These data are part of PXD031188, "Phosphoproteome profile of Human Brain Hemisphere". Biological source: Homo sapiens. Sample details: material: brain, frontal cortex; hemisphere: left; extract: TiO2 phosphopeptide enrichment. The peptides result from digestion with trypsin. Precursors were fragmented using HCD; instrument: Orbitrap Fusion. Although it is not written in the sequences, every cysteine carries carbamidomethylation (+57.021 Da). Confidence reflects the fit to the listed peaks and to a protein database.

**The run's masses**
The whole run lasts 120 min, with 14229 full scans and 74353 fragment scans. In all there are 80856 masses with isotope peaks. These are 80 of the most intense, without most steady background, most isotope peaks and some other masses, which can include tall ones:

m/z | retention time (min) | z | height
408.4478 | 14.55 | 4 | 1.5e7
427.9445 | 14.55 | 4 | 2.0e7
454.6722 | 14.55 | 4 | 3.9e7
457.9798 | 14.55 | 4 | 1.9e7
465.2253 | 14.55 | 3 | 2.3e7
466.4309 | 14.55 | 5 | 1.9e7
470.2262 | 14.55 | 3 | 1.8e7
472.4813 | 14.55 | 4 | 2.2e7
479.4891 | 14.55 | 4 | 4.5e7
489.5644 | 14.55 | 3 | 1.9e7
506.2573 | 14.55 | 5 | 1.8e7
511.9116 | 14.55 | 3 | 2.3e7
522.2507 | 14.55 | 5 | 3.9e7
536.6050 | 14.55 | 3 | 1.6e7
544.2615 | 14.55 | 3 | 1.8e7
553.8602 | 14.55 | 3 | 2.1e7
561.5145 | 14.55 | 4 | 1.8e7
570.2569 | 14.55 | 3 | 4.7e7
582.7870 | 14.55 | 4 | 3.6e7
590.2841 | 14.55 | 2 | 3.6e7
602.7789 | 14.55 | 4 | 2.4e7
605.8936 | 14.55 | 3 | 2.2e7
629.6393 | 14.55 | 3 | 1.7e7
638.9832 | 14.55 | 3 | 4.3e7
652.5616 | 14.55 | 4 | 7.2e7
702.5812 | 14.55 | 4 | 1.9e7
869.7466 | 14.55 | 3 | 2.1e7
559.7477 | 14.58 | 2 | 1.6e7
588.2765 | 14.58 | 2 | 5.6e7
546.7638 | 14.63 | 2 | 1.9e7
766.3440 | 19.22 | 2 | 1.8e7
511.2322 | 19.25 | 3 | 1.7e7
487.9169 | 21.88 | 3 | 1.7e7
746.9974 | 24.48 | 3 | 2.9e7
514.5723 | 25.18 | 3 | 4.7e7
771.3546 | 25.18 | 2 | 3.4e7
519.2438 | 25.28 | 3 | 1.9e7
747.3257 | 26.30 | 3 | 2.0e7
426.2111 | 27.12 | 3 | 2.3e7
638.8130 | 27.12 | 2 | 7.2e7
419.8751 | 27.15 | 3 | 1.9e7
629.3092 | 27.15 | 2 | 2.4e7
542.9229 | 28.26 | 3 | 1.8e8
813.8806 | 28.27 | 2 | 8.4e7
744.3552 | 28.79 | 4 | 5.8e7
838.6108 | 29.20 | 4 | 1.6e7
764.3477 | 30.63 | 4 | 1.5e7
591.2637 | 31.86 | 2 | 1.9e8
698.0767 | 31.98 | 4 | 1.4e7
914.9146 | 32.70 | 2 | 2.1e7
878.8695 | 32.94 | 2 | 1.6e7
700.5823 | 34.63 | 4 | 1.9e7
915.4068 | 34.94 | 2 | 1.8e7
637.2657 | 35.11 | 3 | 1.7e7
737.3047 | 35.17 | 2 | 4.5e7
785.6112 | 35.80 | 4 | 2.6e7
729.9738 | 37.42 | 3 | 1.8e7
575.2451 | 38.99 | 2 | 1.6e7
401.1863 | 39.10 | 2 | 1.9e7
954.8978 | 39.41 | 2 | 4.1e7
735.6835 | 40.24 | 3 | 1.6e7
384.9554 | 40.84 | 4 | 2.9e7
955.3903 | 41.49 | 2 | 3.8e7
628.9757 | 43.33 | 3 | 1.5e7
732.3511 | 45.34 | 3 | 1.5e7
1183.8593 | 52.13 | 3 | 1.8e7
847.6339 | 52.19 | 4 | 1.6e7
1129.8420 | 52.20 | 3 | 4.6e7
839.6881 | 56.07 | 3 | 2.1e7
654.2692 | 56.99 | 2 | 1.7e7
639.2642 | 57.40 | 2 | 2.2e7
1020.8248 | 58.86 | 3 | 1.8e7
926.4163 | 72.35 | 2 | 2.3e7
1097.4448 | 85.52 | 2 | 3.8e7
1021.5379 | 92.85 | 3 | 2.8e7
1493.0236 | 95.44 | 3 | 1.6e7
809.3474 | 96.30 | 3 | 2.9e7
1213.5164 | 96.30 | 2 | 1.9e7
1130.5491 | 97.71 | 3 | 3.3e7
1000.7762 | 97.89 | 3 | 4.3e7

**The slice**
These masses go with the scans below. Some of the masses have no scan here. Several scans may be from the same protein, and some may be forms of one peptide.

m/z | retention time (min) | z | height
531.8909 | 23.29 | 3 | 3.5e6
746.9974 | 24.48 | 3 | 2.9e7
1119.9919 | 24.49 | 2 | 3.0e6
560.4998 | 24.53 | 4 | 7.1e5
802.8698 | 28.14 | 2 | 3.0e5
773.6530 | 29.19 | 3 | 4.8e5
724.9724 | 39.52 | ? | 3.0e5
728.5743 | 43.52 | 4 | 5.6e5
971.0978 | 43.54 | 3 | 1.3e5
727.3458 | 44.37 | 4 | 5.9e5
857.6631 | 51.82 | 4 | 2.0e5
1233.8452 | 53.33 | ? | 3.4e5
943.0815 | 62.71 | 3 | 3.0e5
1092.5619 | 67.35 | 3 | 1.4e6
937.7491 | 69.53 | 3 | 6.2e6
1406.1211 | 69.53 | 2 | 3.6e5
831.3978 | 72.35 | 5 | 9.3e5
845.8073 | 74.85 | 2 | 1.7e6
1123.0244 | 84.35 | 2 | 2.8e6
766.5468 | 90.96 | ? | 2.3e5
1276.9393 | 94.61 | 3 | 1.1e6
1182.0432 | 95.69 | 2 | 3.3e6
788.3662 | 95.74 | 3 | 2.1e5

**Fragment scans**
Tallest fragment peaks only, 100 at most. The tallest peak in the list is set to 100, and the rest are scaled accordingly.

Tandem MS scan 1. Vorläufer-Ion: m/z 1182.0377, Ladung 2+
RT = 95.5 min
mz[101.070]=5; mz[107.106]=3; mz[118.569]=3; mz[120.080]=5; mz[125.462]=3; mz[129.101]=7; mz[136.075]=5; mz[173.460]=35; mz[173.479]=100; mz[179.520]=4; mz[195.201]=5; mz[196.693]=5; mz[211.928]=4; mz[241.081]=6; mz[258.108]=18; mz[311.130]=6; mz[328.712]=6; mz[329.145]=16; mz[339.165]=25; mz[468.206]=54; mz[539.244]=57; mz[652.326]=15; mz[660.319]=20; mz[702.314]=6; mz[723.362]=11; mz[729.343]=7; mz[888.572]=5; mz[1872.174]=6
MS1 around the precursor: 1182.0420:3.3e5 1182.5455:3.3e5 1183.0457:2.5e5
Explained peaks: 101.070 imm. Q, 129.101 y1-18, 258.108 internal QE, 329.145 internal QEA, 339.165 b3, 468.206 b4, 539.244 b5, 652.326 b6, 660.319 y6, 723.362 b7, 729.343 y7-98
Best hit: [-17.0265]-QVQEAIAGISNAAQATS[+79.9663]PTDEAK (prob. 85%); or other (prob. 15%)
Source protein: Catenin alpha-2 (CTNNA2, P26232)

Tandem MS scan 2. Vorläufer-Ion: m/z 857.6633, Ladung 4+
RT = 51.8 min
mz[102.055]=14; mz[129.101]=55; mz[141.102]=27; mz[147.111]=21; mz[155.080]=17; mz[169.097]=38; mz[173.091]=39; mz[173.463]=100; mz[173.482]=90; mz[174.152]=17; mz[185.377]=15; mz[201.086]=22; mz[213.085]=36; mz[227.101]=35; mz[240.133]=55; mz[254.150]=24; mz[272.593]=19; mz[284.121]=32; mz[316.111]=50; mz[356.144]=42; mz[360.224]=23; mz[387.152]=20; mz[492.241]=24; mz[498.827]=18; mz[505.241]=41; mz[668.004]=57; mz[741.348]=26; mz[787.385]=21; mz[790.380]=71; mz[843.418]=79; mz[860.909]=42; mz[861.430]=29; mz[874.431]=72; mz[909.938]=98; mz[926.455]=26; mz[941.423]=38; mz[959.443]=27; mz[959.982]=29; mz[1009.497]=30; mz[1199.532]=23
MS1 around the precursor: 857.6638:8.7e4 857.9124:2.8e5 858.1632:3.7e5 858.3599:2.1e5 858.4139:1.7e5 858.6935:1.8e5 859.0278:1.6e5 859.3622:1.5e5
Explained peaks: 102.055 imm. E, 129.101 y1-18, 147.111 y1, 173.091 a2, 201.086 b2, 240.133 internal APA, 284.121 internal DAP, 316.111 b3, 356.144 internal EEP, 360.224 y4, 387.152 b4, 790.380 b15^2, 843.418 y9, 874.431 b17^2, 909.938 b18^2, 926.455 y10-98, 941.423 b9
Best hit: AEDAPAKEEPKQADVPAAVTAAAATT[+79.9663]PAAEDAAAK (prob. 75%); or AEDAPAKEEPKQADVPAAVT[+79.9663]AAAATTPAAEDAAAK (prob. 5%); or AEDAPAKEEPKQADVPAAVTAAAAT[+79.9663]TPAAEDAAAK (prob. 5%)
These differ only in where the modification sits.
Source protein: Neuromodulin (GAP43, P17677)

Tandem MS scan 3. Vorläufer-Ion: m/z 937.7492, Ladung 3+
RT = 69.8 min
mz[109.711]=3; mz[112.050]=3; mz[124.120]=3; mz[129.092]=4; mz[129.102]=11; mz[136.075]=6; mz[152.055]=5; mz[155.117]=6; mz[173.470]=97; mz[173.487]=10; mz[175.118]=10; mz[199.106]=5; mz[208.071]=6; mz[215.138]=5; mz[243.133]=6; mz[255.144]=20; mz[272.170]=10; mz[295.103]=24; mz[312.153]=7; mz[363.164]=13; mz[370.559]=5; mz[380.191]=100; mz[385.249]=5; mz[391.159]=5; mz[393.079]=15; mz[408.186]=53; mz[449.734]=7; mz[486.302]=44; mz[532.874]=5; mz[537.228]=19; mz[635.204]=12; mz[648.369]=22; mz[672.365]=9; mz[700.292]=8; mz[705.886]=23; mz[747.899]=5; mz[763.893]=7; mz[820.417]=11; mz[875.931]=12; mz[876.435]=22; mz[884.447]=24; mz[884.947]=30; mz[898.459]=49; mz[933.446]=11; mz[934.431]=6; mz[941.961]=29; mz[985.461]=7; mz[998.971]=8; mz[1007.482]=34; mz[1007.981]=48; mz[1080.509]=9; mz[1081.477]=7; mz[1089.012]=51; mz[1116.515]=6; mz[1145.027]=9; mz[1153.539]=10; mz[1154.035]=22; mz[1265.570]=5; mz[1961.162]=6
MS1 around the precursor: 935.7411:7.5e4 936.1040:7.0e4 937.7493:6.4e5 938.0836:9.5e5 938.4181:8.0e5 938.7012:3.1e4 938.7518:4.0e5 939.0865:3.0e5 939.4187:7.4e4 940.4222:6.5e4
Explained peaks: 136.075 imm. Y, 175.118 y1, 208.071 b2-18, 215.138 internal TL, 243.133 internal LE, 255.144 y2-17, 272.170 y2, 295.103 b3-98, 385.249 y3, 393.079 b3, 408.186 b4-98, 449.734 y8^2, 486.302 y4, 537.228 b5-98, 635.204 b5, 648.369 y11^2, 672.365 y6, 700.292 b6-98, 705.886 y12^2, 820.417 y14^2, 875.931 y15-17^2, 876.435 y15-17^2 M+1, 884.447 y15^2, 884.947 y15^2 M+1, 898.459 y8, 933.446 y16-17^2, 941.961 y16^2, 998.971 y17-17^2, 1007.482 y17^2, 1007.981 y17^2 M+1, 1080.509 y18-17^2, 1089.012 y18^2, 1145.027 y19-17^2, 1153.539 y19^2, 1154.035 y19^2 M+1
Best hit: [-17.0265]-QNS[+79.9663]LEYMDQNDDRLKPEADTLPR (prob. 99%)
Source protein: Hepatic and glial cell adhesion molecule (HEPACAM, Q14CZ8)

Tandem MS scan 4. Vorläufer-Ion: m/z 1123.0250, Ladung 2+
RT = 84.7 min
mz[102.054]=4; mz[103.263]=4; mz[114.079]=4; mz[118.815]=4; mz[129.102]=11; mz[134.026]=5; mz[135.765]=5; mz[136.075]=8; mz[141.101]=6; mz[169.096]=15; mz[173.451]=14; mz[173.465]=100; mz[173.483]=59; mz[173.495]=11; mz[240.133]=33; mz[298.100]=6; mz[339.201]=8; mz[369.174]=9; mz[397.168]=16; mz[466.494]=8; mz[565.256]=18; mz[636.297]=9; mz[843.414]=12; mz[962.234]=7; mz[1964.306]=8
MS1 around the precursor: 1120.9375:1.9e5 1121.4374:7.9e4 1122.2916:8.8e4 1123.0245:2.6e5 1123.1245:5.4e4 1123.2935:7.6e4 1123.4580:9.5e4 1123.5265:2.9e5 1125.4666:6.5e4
Explained peaks: 102.054 imm. E, 129.102 y1-18, 298.100 b3, 369.174 a4, 397.168 b4, 565.256 b6, 636.297 b7, 843.414 y9
Best hit: [-17.0265]-QADVPAAVTAAAATT[+79.9663]PAAEDAAAK (prob. 45%); or [-17.0265]-QADVPAAVTAAAAT[+79.9663]TPAAEDAAAK (prob. 10%); or other (prob. 45%)
These differ only in where the modification sits.
Source protein: Neuromodulin (GAP43, P17677), if the peptide is right

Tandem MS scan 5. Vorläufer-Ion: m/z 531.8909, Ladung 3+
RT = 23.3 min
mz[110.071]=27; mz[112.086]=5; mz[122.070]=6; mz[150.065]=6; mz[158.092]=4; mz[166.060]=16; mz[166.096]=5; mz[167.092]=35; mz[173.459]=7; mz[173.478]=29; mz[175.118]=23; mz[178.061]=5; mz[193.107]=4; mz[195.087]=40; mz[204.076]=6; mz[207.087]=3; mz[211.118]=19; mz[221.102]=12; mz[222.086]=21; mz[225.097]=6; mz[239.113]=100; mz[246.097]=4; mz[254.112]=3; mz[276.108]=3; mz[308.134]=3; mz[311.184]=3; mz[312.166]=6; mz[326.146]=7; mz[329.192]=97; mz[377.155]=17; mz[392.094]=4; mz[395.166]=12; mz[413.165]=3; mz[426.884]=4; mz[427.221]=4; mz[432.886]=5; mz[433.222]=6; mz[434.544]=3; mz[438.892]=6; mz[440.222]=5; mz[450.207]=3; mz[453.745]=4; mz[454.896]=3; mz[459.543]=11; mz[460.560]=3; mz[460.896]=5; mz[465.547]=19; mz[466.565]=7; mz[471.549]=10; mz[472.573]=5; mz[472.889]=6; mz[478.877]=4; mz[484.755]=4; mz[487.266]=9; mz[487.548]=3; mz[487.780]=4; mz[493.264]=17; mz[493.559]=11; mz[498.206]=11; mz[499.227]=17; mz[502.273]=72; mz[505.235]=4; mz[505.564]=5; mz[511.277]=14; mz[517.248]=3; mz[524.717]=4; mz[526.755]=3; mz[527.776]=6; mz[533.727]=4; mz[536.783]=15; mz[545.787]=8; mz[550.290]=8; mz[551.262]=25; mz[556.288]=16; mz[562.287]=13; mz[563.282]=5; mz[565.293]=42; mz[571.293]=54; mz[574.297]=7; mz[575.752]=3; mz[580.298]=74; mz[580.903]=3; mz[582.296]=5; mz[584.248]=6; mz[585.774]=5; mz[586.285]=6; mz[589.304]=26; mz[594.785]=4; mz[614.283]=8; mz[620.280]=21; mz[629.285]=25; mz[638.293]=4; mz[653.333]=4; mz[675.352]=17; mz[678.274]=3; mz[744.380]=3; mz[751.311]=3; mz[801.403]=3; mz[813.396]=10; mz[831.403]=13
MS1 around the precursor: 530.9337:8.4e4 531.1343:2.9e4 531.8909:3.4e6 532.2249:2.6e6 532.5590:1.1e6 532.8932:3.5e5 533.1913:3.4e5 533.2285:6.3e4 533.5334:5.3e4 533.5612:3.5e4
Explained peaks: 110.071 imm. H, 112.086 imm. R-17, 158.092 y1-17, 175.118 y1, 211.118 a2, 221.102 b2-18, 239.113 b2, 308.134 b3-18, 311.184 y3-18, 312.166 y3-17, 326.146 b3, 329.192 y3, 392.094 internal HSS[+79.9663], 395.166 b4-98, 453.745 y9-98^2, 498.206 y13^3, 499.227 precursor-98^3, 502.273 y10-98^2, 551.262 y10^2, 582.296 y6-98, 584.248 b11-98^2, 585.774 y11-98^2, 629.285 y12-98^2, 653.333 y7-98, 678.274 y12^2, 751.311 y7
Best hit: THSS[+79.9663]PPRAPSS[+79.9663]PGR (prob. 70%); or THSS[+79.9663]PPRAPS[+79.9663]SPGR (prob. 25%)
These differ only in where the modification sits.
Source protein: Hepatic and glial cell adhesion molecule (HEPACAM, Q14CZ8)

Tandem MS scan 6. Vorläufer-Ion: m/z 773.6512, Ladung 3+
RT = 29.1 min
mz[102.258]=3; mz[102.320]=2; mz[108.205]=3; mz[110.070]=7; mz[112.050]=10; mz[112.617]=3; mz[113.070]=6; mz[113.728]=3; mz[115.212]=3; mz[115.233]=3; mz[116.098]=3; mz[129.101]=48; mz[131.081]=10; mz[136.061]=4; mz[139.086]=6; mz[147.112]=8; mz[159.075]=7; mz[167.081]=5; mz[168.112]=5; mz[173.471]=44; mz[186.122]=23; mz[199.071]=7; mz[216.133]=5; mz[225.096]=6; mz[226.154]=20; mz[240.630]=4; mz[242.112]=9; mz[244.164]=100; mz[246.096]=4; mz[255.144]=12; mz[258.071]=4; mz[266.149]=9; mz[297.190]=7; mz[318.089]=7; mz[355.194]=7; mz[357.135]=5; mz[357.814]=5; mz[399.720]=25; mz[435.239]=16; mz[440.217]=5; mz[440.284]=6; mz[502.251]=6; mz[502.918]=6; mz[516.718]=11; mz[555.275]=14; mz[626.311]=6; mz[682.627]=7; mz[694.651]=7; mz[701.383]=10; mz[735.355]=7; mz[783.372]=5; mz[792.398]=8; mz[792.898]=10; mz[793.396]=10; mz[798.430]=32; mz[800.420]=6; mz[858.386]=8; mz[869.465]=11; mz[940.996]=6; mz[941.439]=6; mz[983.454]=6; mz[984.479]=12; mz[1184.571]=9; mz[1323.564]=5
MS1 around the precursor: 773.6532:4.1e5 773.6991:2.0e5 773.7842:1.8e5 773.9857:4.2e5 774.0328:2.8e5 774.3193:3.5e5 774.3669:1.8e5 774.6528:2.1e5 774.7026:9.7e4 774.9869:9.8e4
Explained peaks: 129.101 y1-18, 131.081 a2, 147.112 y1, 159.075 b2, 216.133 internal SK, 226.154 y2-18, 242.112 b3-98, 244.164 y2, 297.190 internal PAK, 355.194 y3-18, 357.135 b4-98, 399.720 y7^2, 435.239 y8^2, 502.251 y4, 555.275 internal PAKEE, 701.383 y6, 735.355 y14-17^2, 792.398 y15^2, 792.898 y15^2 M+1, 793.396 y15^2 M+2, 798.430 y7, 869.465 y8, 941.439 y18-98^2, 1184.571 y11
Best hit: AST[+79.9663]DNS[+79.9663]PSSKAEDAPAKEEPK (prob. 80%); or AS[+79.9663]TDNS[+79.9663]PSSKAEDAPAKEEPK (prob. 15%)
These differ only in where the modification sits.
Source protein: Neuromodulin (GAP43, P17677)

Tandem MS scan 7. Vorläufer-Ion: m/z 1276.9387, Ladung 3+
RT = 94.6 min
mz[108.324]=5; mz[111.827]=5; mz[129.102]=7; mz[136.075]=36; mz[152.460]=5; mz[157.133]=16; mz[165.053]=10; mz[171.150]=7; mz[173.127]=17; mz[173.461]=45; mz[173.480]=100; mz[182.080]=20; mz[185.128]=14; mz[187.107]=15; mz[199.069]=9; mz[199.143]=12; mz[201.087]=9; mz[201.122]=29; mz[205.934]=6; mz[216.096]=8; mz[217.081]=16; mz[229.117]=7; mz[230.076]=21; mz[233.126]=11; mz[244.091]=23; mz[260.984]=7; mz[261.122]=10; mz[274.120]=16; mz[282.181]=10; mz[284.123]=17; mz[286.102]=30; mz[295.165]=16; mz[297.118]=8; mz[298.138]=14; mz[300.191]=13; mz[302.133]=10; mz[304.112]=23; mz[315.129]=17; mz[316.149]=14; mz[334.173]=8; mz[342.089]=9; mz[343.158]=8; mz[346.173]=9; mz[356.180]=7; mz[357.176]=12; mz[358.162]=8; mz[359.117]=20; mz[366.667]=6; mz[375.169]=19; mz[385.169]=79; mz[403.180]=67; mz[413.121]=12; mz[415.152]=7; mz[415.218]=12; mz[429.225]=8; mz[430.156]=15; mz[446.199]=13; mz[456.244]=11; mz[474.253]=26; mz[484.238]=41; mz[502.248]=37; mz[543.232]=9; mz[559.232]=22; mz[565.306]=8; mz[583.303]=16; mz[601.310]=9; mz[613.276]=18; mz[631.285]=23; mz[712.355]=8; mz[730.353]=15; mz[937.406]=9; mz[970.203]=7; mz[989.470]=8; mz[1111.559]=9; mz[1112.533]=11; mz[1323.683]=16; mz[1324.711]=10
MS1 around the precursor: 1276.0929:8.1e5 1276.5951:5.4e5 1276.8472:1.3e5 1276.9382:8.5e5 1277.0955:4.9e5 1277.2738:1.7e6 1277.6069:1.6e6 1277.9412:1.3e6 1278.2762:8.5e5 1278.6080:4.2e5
Explained peaks: 136.075 imm. Y, 182.080 y1, 187.107 b2, 282.181 internal TVV-18, 284.123 b3-18, 286.102 internal SDT-18, 295.165 y2, 297.118 internal NEA-18, 298.138 internal DTV-18, 300.191 internal TVV, 302.133 b3, 304.112 internal SDT, 315.129 internal NEA, 316.149 internal DTV, 343.158 internal VEN, 359.117 internal DNE, 385.169 b4-18, 403.180 b4, 415.218 internal DTVV, 430.156 internal DNEA, 446.199 internal PYNA, 456.244 internal LVEN, 474.253 a5, 484.238 b5-18, 502.248 b5, 583.303 b6-18, 601.310 b6, 730.353 b7
Best hit: VSDTVVEPYNATLSVHQLVENTDETYSIDNEALY (prob. 60%); or other (prob. 40%)
Source protein: Tubulin beta-2A chain (TUBB2A, Q13885), if the peptide is right

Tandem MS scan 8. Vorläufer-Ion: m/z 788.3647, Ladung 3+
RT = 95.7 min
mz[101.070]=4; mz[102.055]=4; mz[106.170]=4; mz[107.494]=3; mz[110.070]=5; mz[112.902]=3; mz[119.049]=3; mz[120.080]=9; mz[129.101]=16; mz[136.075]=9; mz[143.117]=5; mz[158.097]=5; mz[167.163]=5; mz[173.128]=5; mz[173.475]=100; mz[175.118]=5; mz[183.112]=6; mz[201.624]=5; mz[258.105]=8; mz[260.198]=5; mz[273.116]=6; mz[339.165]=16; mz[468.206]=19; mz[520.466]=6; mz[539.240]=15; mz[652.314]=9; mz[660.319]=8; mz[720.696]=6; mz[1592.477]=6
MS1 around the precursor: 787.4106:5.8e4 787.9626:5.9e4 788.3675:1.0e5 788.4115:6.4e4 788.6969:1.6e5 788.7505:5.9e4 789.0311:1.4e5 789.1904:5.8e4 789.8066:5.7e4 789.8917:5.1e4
Explained peaks: 101.070 imm. Q, 102.055 imm. E, 129.101 y1-18, 183.112 a2, 339.165 b3, 468.206 b4, 539.240 b5, 660.319 y6
Best hit: [-17.0265]-QVQEAIAGISNAAQATS[+79.9663]PTDEAK (prob. 50%); or [-17.0265]-QVQEAIAGISNAAQAT[+79.9663]SPTDEAK (prob. 5%); or other (prob. 45%)
These differ only in where the modification sits.
Source protein: Catenin alpha-2 (CTNNA2, P26232), if the peptide is right

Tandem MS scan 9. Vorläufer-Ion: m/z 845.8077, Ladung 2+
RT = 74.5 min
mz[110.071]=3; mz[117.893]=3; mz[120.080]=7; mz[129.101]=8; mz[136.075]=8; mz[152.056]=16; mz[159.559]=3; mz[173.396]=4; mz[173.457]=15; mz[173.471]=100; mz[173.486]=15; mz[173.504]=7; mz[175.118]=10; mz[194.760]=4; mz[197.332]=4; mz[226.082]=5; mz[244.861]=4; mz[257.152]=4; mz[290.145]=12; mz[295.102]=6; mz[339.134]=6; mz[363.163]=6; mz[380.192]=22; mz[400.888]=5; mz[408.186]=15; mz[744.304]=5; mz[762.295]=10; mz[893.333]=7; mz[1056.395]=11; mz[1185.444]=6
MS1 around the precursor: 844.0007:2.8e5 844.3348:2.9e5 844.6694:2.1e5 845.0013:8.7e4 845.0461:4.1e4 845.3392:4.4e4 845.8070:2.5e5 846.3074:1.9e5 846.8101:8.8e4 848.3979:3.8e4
Explained peaks: 136.075 imm. Y, 175.118 y1, 226.082 b2, 290.145 y2, 295.102 b3-98, 408.186 b4-98, 762.295 y6, 893.333 y7, 1056.395 y8, 1185.444 y9
Best hit: [-17.0265]-QNS[+79.9663]LEYMDQNDDR (prob. 99%)
Source protein: Hepatic and glial cell adhesion molecule (HEPACAM, Q14CZ8)

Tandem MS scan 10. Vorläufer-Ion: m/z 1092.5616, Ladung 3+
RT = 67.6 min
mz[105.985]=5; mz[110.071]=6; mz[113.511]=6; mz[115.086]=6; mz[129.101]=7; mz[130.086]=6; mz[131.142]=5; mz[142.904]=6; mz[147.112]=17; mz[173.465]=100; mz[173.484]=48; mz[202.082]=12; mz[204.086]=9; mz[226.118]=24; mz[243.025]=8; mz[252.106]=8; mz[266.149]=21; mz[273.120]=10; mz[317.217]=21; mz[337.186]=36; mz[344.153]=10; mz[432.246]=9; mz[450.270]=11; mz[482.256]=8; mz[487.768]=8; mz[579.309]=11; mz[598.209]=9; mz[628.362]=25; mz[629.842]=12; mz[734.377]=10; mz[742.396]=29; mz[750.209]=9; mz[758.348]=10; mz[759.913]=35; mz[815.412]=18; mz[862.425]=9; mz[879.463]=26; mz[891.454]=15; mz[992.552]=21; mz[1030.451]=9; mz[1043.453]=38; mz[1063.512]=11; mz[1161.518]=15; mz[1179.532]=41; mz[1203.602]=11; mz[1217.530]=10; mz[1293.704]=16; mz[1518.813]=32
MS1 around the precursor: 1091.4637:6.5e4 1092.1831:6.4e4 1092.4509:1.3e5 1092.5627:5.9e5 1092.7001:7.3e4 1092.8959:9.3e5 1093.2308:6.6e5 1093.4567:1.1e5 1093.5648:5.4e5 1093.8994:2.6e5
Explained peaks: 110.071 imm. H, 129.101 y1-18, 130.086 y1-17, 147.112 y1, 202.082 b2, 226.118 internal PQ, 252.106 internal HN, 266.149 internal PPA, 273.120 b3, 317.217 y3, 337.186 internal PPAA, 344.153 b4, 432.246 y4, 450.270 internal PPAAL, 482.256 internal PAALE, 487.768 y9-18^2, 579.309 internal PPAALE, 628.362 y6, 742.396 y7, 758.348 b16^2, 759.913 y14^2, 862.425 y8-17, 879.463 y8, 992.552 y9, 1161.518 b12-18, 1179.532 b12, 1293.704 y12, 1518.813 y14
Best hit: NSAAATS[+79.9663]PKGTLPPAALEPQTTVIHNPVDGIK (prob. 75%); or NSAAAT[+79.9663]SPKGTLPPAALEPQTTVIHNPVDGIK (prob. 10%)
These differ only in where the modification sits.
Source protein: Calcium/calmodulin-dependent protein kinase type II subunit beta (CAMK2B, Q13554)

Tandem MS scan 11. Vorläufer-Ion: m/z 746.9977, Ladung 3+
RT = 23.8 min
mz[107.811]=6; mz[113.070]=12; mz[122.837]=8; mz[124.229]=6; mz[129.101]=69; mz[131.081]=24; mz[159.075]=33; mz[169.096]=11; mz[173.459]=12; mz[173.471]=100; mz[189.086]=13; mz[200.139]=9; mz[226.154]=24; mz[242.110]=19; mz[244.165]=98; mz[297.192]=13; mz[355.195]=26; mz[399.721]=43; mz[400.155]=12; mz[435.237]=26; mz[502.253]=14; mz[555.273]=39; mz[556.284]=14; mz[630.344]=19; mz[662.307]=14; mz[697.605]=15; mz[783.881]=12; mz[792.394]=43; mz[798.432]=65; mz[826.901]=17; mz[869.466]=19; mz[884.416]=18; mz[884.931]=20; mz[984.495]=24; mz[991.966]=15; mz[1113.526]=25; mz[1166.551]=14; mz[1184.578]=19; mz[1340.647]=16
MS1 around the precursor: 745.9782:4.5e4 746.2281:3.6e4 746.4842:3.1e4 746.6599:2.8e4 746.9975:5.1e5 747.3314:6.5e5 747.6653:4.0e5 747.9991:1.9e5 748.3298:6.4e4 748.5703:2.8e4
Explained peaks: 129.101 y1-18, 131.081 a2, 159.075 b2, 169.096 internal AP, 189.086 internal ST, 200.139 internal KA, 226.154 y2-18, 242.110 b3-18, 244.165 y2, 297.192 internal PAK, 355.195 y3-18, 399.721 y7^2, 435.237 y8^2, 502.253 y4, 555.273 internal PAKEE, 630.344 y5, 783.881 y15-17^2, 792.394 y15^2, 798.432 y7, 826.901 y16-98^2, 869.466 y8, 984.495 y9, 991.966 y19-98^2, 1113.526 y10, 1166.551 y11-18, 1184.578 y11
Best hit: ASTDNS[+79.9663]PSSKAEDAPAKEEPK (prob. 95%)
Source protein: Neuromodulin (GAP43, P17677)

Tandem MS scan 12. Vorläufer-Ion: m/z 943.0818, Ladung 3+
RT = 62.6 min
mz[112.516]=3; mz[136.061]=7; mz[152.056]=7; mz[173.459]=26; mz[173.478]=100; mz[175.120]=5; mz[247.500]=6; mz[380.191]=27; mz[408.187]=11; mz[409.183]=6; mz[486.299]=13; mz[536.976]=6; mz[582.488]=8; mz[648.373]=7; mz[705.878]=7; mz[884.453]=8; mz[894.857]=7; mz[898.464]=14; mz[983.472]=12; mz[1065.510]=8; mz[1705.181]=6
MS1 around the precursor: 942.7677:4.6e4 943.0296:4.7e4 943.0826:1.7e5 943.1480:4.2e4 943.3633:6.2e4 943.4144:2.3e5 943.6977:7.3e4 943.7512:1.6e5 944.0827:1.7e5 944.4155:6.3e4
Explained peaks: 175.120 y1, 408.187 b4-98, 486.299 y4, 648.373 y11^2, 705.878 y12^2, 884.453 y15^2, 898.464 y8
Best hit: [-17.0265]-QNS[+79.9663]LEYM[+15.9949]DQNDDRLKPEADTLPR (prob. 45%); or [-17.0265]-QNSLEY[+79.9663]M[+15.9949]DQNDDRLKPEADTLPR (prob. 40%)
These differ only in where the modification sits.
Source protein: Hepatic and glial cell adhesion molecule (HEPACAM, Q14CZ8)

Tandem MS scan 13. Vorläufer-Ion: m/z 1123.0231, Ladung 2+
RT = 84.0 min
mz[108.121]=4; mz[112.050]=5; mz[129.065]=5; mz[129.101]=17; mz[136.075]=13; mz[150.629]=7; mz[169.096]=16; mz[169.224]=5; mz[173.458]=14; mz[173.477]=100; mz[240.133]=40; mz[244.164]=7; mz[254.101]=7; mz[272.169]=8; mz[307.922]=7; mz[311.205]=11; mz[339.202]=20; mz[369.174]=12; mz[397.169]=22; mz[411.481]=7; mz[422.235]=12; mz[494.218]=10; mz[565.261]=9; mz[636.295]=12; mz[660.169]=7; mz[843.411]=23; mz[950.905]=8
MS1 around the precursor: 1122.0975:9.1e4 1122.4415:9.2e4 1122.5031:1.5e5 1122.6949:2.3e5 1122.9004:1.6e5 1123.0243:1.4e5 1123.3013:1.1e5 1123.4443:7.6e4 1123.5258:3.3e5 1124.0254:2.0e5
Explained peaks: 129.101 y1-18, 369.174 a4, 397.169 b4, 494.218 b5, 565.261 b6, 636.295 b7, 843.411 y9
Best hit: [-17.0265]-QADVPAAVTAAAATT[+79.9663]PAAEDAAAK (prob. 45%); or [-17.0265]-QADVPAAVTAAAAT[+79.9663]TPAAEDAAAK (prob. 10%); or other (prob. 45%)
These differ only in where the modification sits.
Source protein: Neuromodulin (GAP43, P17677), if the peptide is right

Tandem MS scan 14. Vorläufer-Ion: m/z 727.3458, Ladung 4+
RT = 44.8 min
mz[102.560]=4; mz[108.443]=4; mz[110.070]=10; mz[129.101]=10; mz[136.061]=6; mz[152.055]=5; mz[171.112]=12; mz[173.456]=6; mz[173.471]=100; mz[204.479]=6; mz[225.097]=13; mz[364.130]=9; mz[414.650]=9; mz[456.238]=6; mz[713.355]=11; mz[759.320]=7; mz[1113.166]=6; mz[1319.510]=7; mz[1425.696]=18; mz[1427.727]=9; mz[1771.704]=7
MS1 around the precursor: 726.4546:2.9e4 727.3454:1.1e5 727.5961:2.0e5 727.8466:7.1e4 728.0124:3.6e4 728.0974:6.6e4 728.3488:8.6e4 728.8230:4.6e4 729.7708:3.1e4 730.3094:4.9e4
Explained peaks: 110.070 imm. H, 129.101 y1-18, 225.097 b2, 364.130 b6^2, 414.650 b7^2, 456.238 internal PETK, 713.355 y12^2, 1425.696 y12
Best hit: SHS[+79.9663]PTHTPTPETKPPTEDELQQQIK (prob. 40%); or SHSPTHT[+79.9663]PTPETKPPTEDELQQQIK (prob. 10%); or other (prob. 50%)
These differ only in where the modification sits.
Source protein: Regulator of G-protein signaling 7 (RGS7, P49802), if the peptide is right

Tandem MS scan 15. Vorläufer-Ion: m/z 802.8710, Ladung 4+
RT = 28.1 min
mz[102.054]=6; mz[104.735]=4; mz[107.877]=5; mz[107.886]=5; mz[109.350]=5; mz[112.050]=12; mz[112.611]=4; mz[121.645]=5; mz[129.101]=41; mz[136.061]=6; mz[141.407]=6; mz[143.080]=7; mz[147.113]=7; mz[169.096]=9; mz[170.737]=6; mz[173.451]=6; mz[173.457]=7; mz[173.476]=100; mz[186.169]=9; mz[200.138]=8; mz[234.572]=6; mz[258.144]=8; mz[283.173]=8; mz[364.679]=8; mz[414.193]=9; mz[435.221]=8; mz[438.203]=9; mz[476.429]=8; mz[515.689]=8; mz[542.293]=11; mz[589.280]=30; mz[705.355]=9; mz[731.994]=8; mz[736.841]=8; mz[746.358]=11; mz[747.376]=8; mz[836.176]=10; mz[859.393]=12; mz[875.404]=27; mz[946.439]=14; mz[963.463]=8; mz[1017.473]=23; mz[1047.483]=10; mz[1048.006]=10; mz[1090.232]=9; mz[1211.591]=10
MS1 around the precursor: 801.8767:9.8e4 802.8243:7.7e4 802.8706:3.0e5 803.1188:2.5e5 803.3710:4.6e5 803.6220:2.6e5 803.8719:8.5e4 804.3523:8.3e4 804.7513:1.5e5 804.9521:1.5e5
Explained peaks: 102.054 imm. E, 129.101 y1-18, 147.113 y1, 169.096 b2-17, 258.144 y2-18, 283.173 internal PGK, 364.679 b8-18^2, 414.193 internal PATGS, 438.203 b9^2, 589.280 y5, 746.358 b8, 875.404 b9, 946.439 b10, 963.463 y19-98^2, 1017.473 b11, 1047.483 y21-98^2, 1211.591 y12-98
Best hit: KGEGTTTAEAAPATGSKPDEPGKAGET[+79.9663]PSEEK (prob. 85%); or other (prob. 15%)
Source protein: Neuromodulin (GAP43, P17677)

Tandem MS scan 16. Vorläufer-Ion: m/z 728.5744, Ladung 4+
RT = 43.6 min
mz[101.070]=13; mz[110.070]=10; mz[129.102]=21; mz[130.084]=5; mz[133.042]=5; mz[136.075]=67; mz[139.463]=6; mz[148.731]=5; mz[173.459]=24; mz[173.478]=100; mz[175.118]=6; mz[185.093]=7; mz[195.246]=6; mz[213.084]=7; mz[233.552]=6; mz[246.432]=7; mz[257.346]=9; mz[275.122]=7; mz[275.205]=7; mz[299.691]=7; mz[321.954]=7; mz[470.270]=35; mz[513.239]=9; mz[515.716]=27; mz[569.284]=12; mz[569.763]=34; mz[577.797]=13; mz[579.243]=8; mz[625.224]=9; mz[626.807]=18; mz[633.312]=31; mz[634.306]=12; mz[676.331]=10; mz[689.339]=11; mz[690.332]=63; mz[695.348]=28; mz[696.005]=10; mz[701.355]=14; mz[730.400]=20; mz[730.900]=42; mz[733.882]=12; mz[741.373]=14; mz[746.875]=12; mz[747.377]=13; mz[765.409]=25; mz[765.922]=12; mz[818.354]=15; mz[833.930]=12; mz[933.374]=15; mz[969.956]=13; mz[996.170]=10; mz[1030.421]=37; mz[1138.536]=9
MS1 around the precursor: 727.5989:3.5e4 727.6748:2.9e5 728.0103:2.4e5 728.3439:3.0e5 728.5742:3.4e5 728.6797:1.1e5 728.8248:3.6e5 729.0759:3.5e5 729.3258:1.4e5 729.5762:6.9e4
Explained peaks: 101.070 a2, 110.070 imm. H, 129.102 y1-18, 130.084 y1-17, 136.075 imm. Y, 275.205 y2, 515.716 y9-98^2, 569.284 b11^2, 633.312 b12^2, 634.306 y5, 690.332 b13^2, 741.373 b7, 746.875 b14^2, 747.377 b14^2 M+1, 818.354 y7-98, 933.374 y8-98, 1030.421 y9-98
Best hit: AGIPQHHPPMAQNLQYPDDS[+79.9663]DDEKK (prob. 90%)
Source protein: Nectin-1 (NECTIN1, Q15223)

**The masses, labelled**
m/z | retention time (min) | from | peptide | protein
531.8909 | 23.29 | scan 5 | THSS[+79.9663]PPRAPSS[+79.9663]PGR (site uncertain) | HEPACAM
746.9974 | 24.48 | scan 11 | ASTDNS[+79.9663]PSSKAEDAPAKEEPK | GAP43
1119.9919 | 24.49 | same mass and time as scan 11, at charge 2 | ASTDNS[+79.9663]PSSKAEDAPAKEEPK | GAP43
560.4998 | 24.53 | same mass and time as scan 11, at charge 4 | ASTDNS[+79.9663]PSSKAEDAPAKEEPK | GAP43
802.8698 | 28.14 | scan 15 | KGEGTTTAEAAPATGSKPDEPGKAGET[+79.9663]PSEEK | GAP43
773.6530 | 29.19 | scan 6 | AST[+79.9663]DNS[+79.9663]PSSKAEDAPAKEEPK (site uncertain) | GAP43
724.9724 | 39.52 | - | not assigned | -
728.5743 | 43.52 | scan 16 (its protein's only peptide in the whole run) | AGIPQHHPPMAQNLQYPDDS[+79.9663]DDEKK | NECTIN1 (rests on one peptide)
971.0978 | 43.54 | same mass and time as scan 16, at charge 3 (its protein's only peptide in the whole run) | AGIPQHHPPMAQNLQYPDDS[+79.9663]DDEKK | NECTIN1 (rests on one peptide)
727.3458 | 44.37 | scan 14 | SHS[+79.9663]PTHTPTPETKPPTEDELQQQIK (only a guess) | RGS7, if the peptide is right
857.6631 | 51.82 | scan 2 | AEDAPAKEEPKQADVPAAVTAAAATT[+79.9663]PAAEDAAAK (site uncertain) | GAP43
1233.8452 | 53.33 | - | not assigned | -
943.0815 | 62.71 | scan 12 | [-17.0265]-QNS[+79.9663]LEYM[+15.9949]DQNDDRLKPEADTLPR (site uncertain) | HEPACAM
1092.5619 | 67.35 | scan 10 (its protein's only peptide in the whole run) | NSAAATS[+79.9663]PKGTLPPAALEPQTTVIHNPVDGIK (site uncertain) | CAMK2B (rests on one peptide)
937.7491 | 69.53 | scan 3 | [-17.0265]-QNS[+79.9663]LEYMDQNDDRLKPEADTLPR | HEPACAM
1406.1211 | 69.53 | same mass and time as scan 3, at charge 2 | [-17.0265]-QNS[+79.9663]LEYMDQNDDRLKPEADTLPR | HEPACAM
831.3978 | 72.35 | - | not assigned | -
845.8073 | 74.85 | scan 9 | [-17.0265]-QNS[+79.9663]LEYMDQNDDR | HEPACAM
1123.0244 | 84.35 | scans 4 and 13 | [-17.0265]-QADVPAAVTAAAATT[+79.9663]PAAEDAAAK (only a guess) | GAP43, if the peptide is right
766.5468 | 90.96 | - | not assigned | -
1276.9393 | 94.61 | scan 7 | VSDTVVEPYNATLSVHQLVENTDETYSIDNEALY (uncertain) | TUBB2A, if the peptide is right
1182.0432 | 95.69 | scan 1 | [-17.0265]-QVQEAIAGISNAAQATS[+79.9663]PTDEAK | CTNNA2
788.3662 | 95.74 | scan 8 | [-17.0265]-QVQEAIAGISNAAQATS[+79.9663]PTDEAK (only a guess) | CTNNA2, if the peptide is right

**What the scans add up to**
- Scans 2, 6, 11 and 15: 3 peptides of Neuromodulin (GAP43, P17677). These scans cover residues 81-112 and 146-190 of its 238 residues. Scans 4 and 13 may belong here too.
- Scans 3, 5, 9 and 12: 3 peptides of Hepatic and glial cell adhesion molecule (HEPACAM, Q14CZ8). These scans cover residues 276-298 and 374-387 of its 416 residues.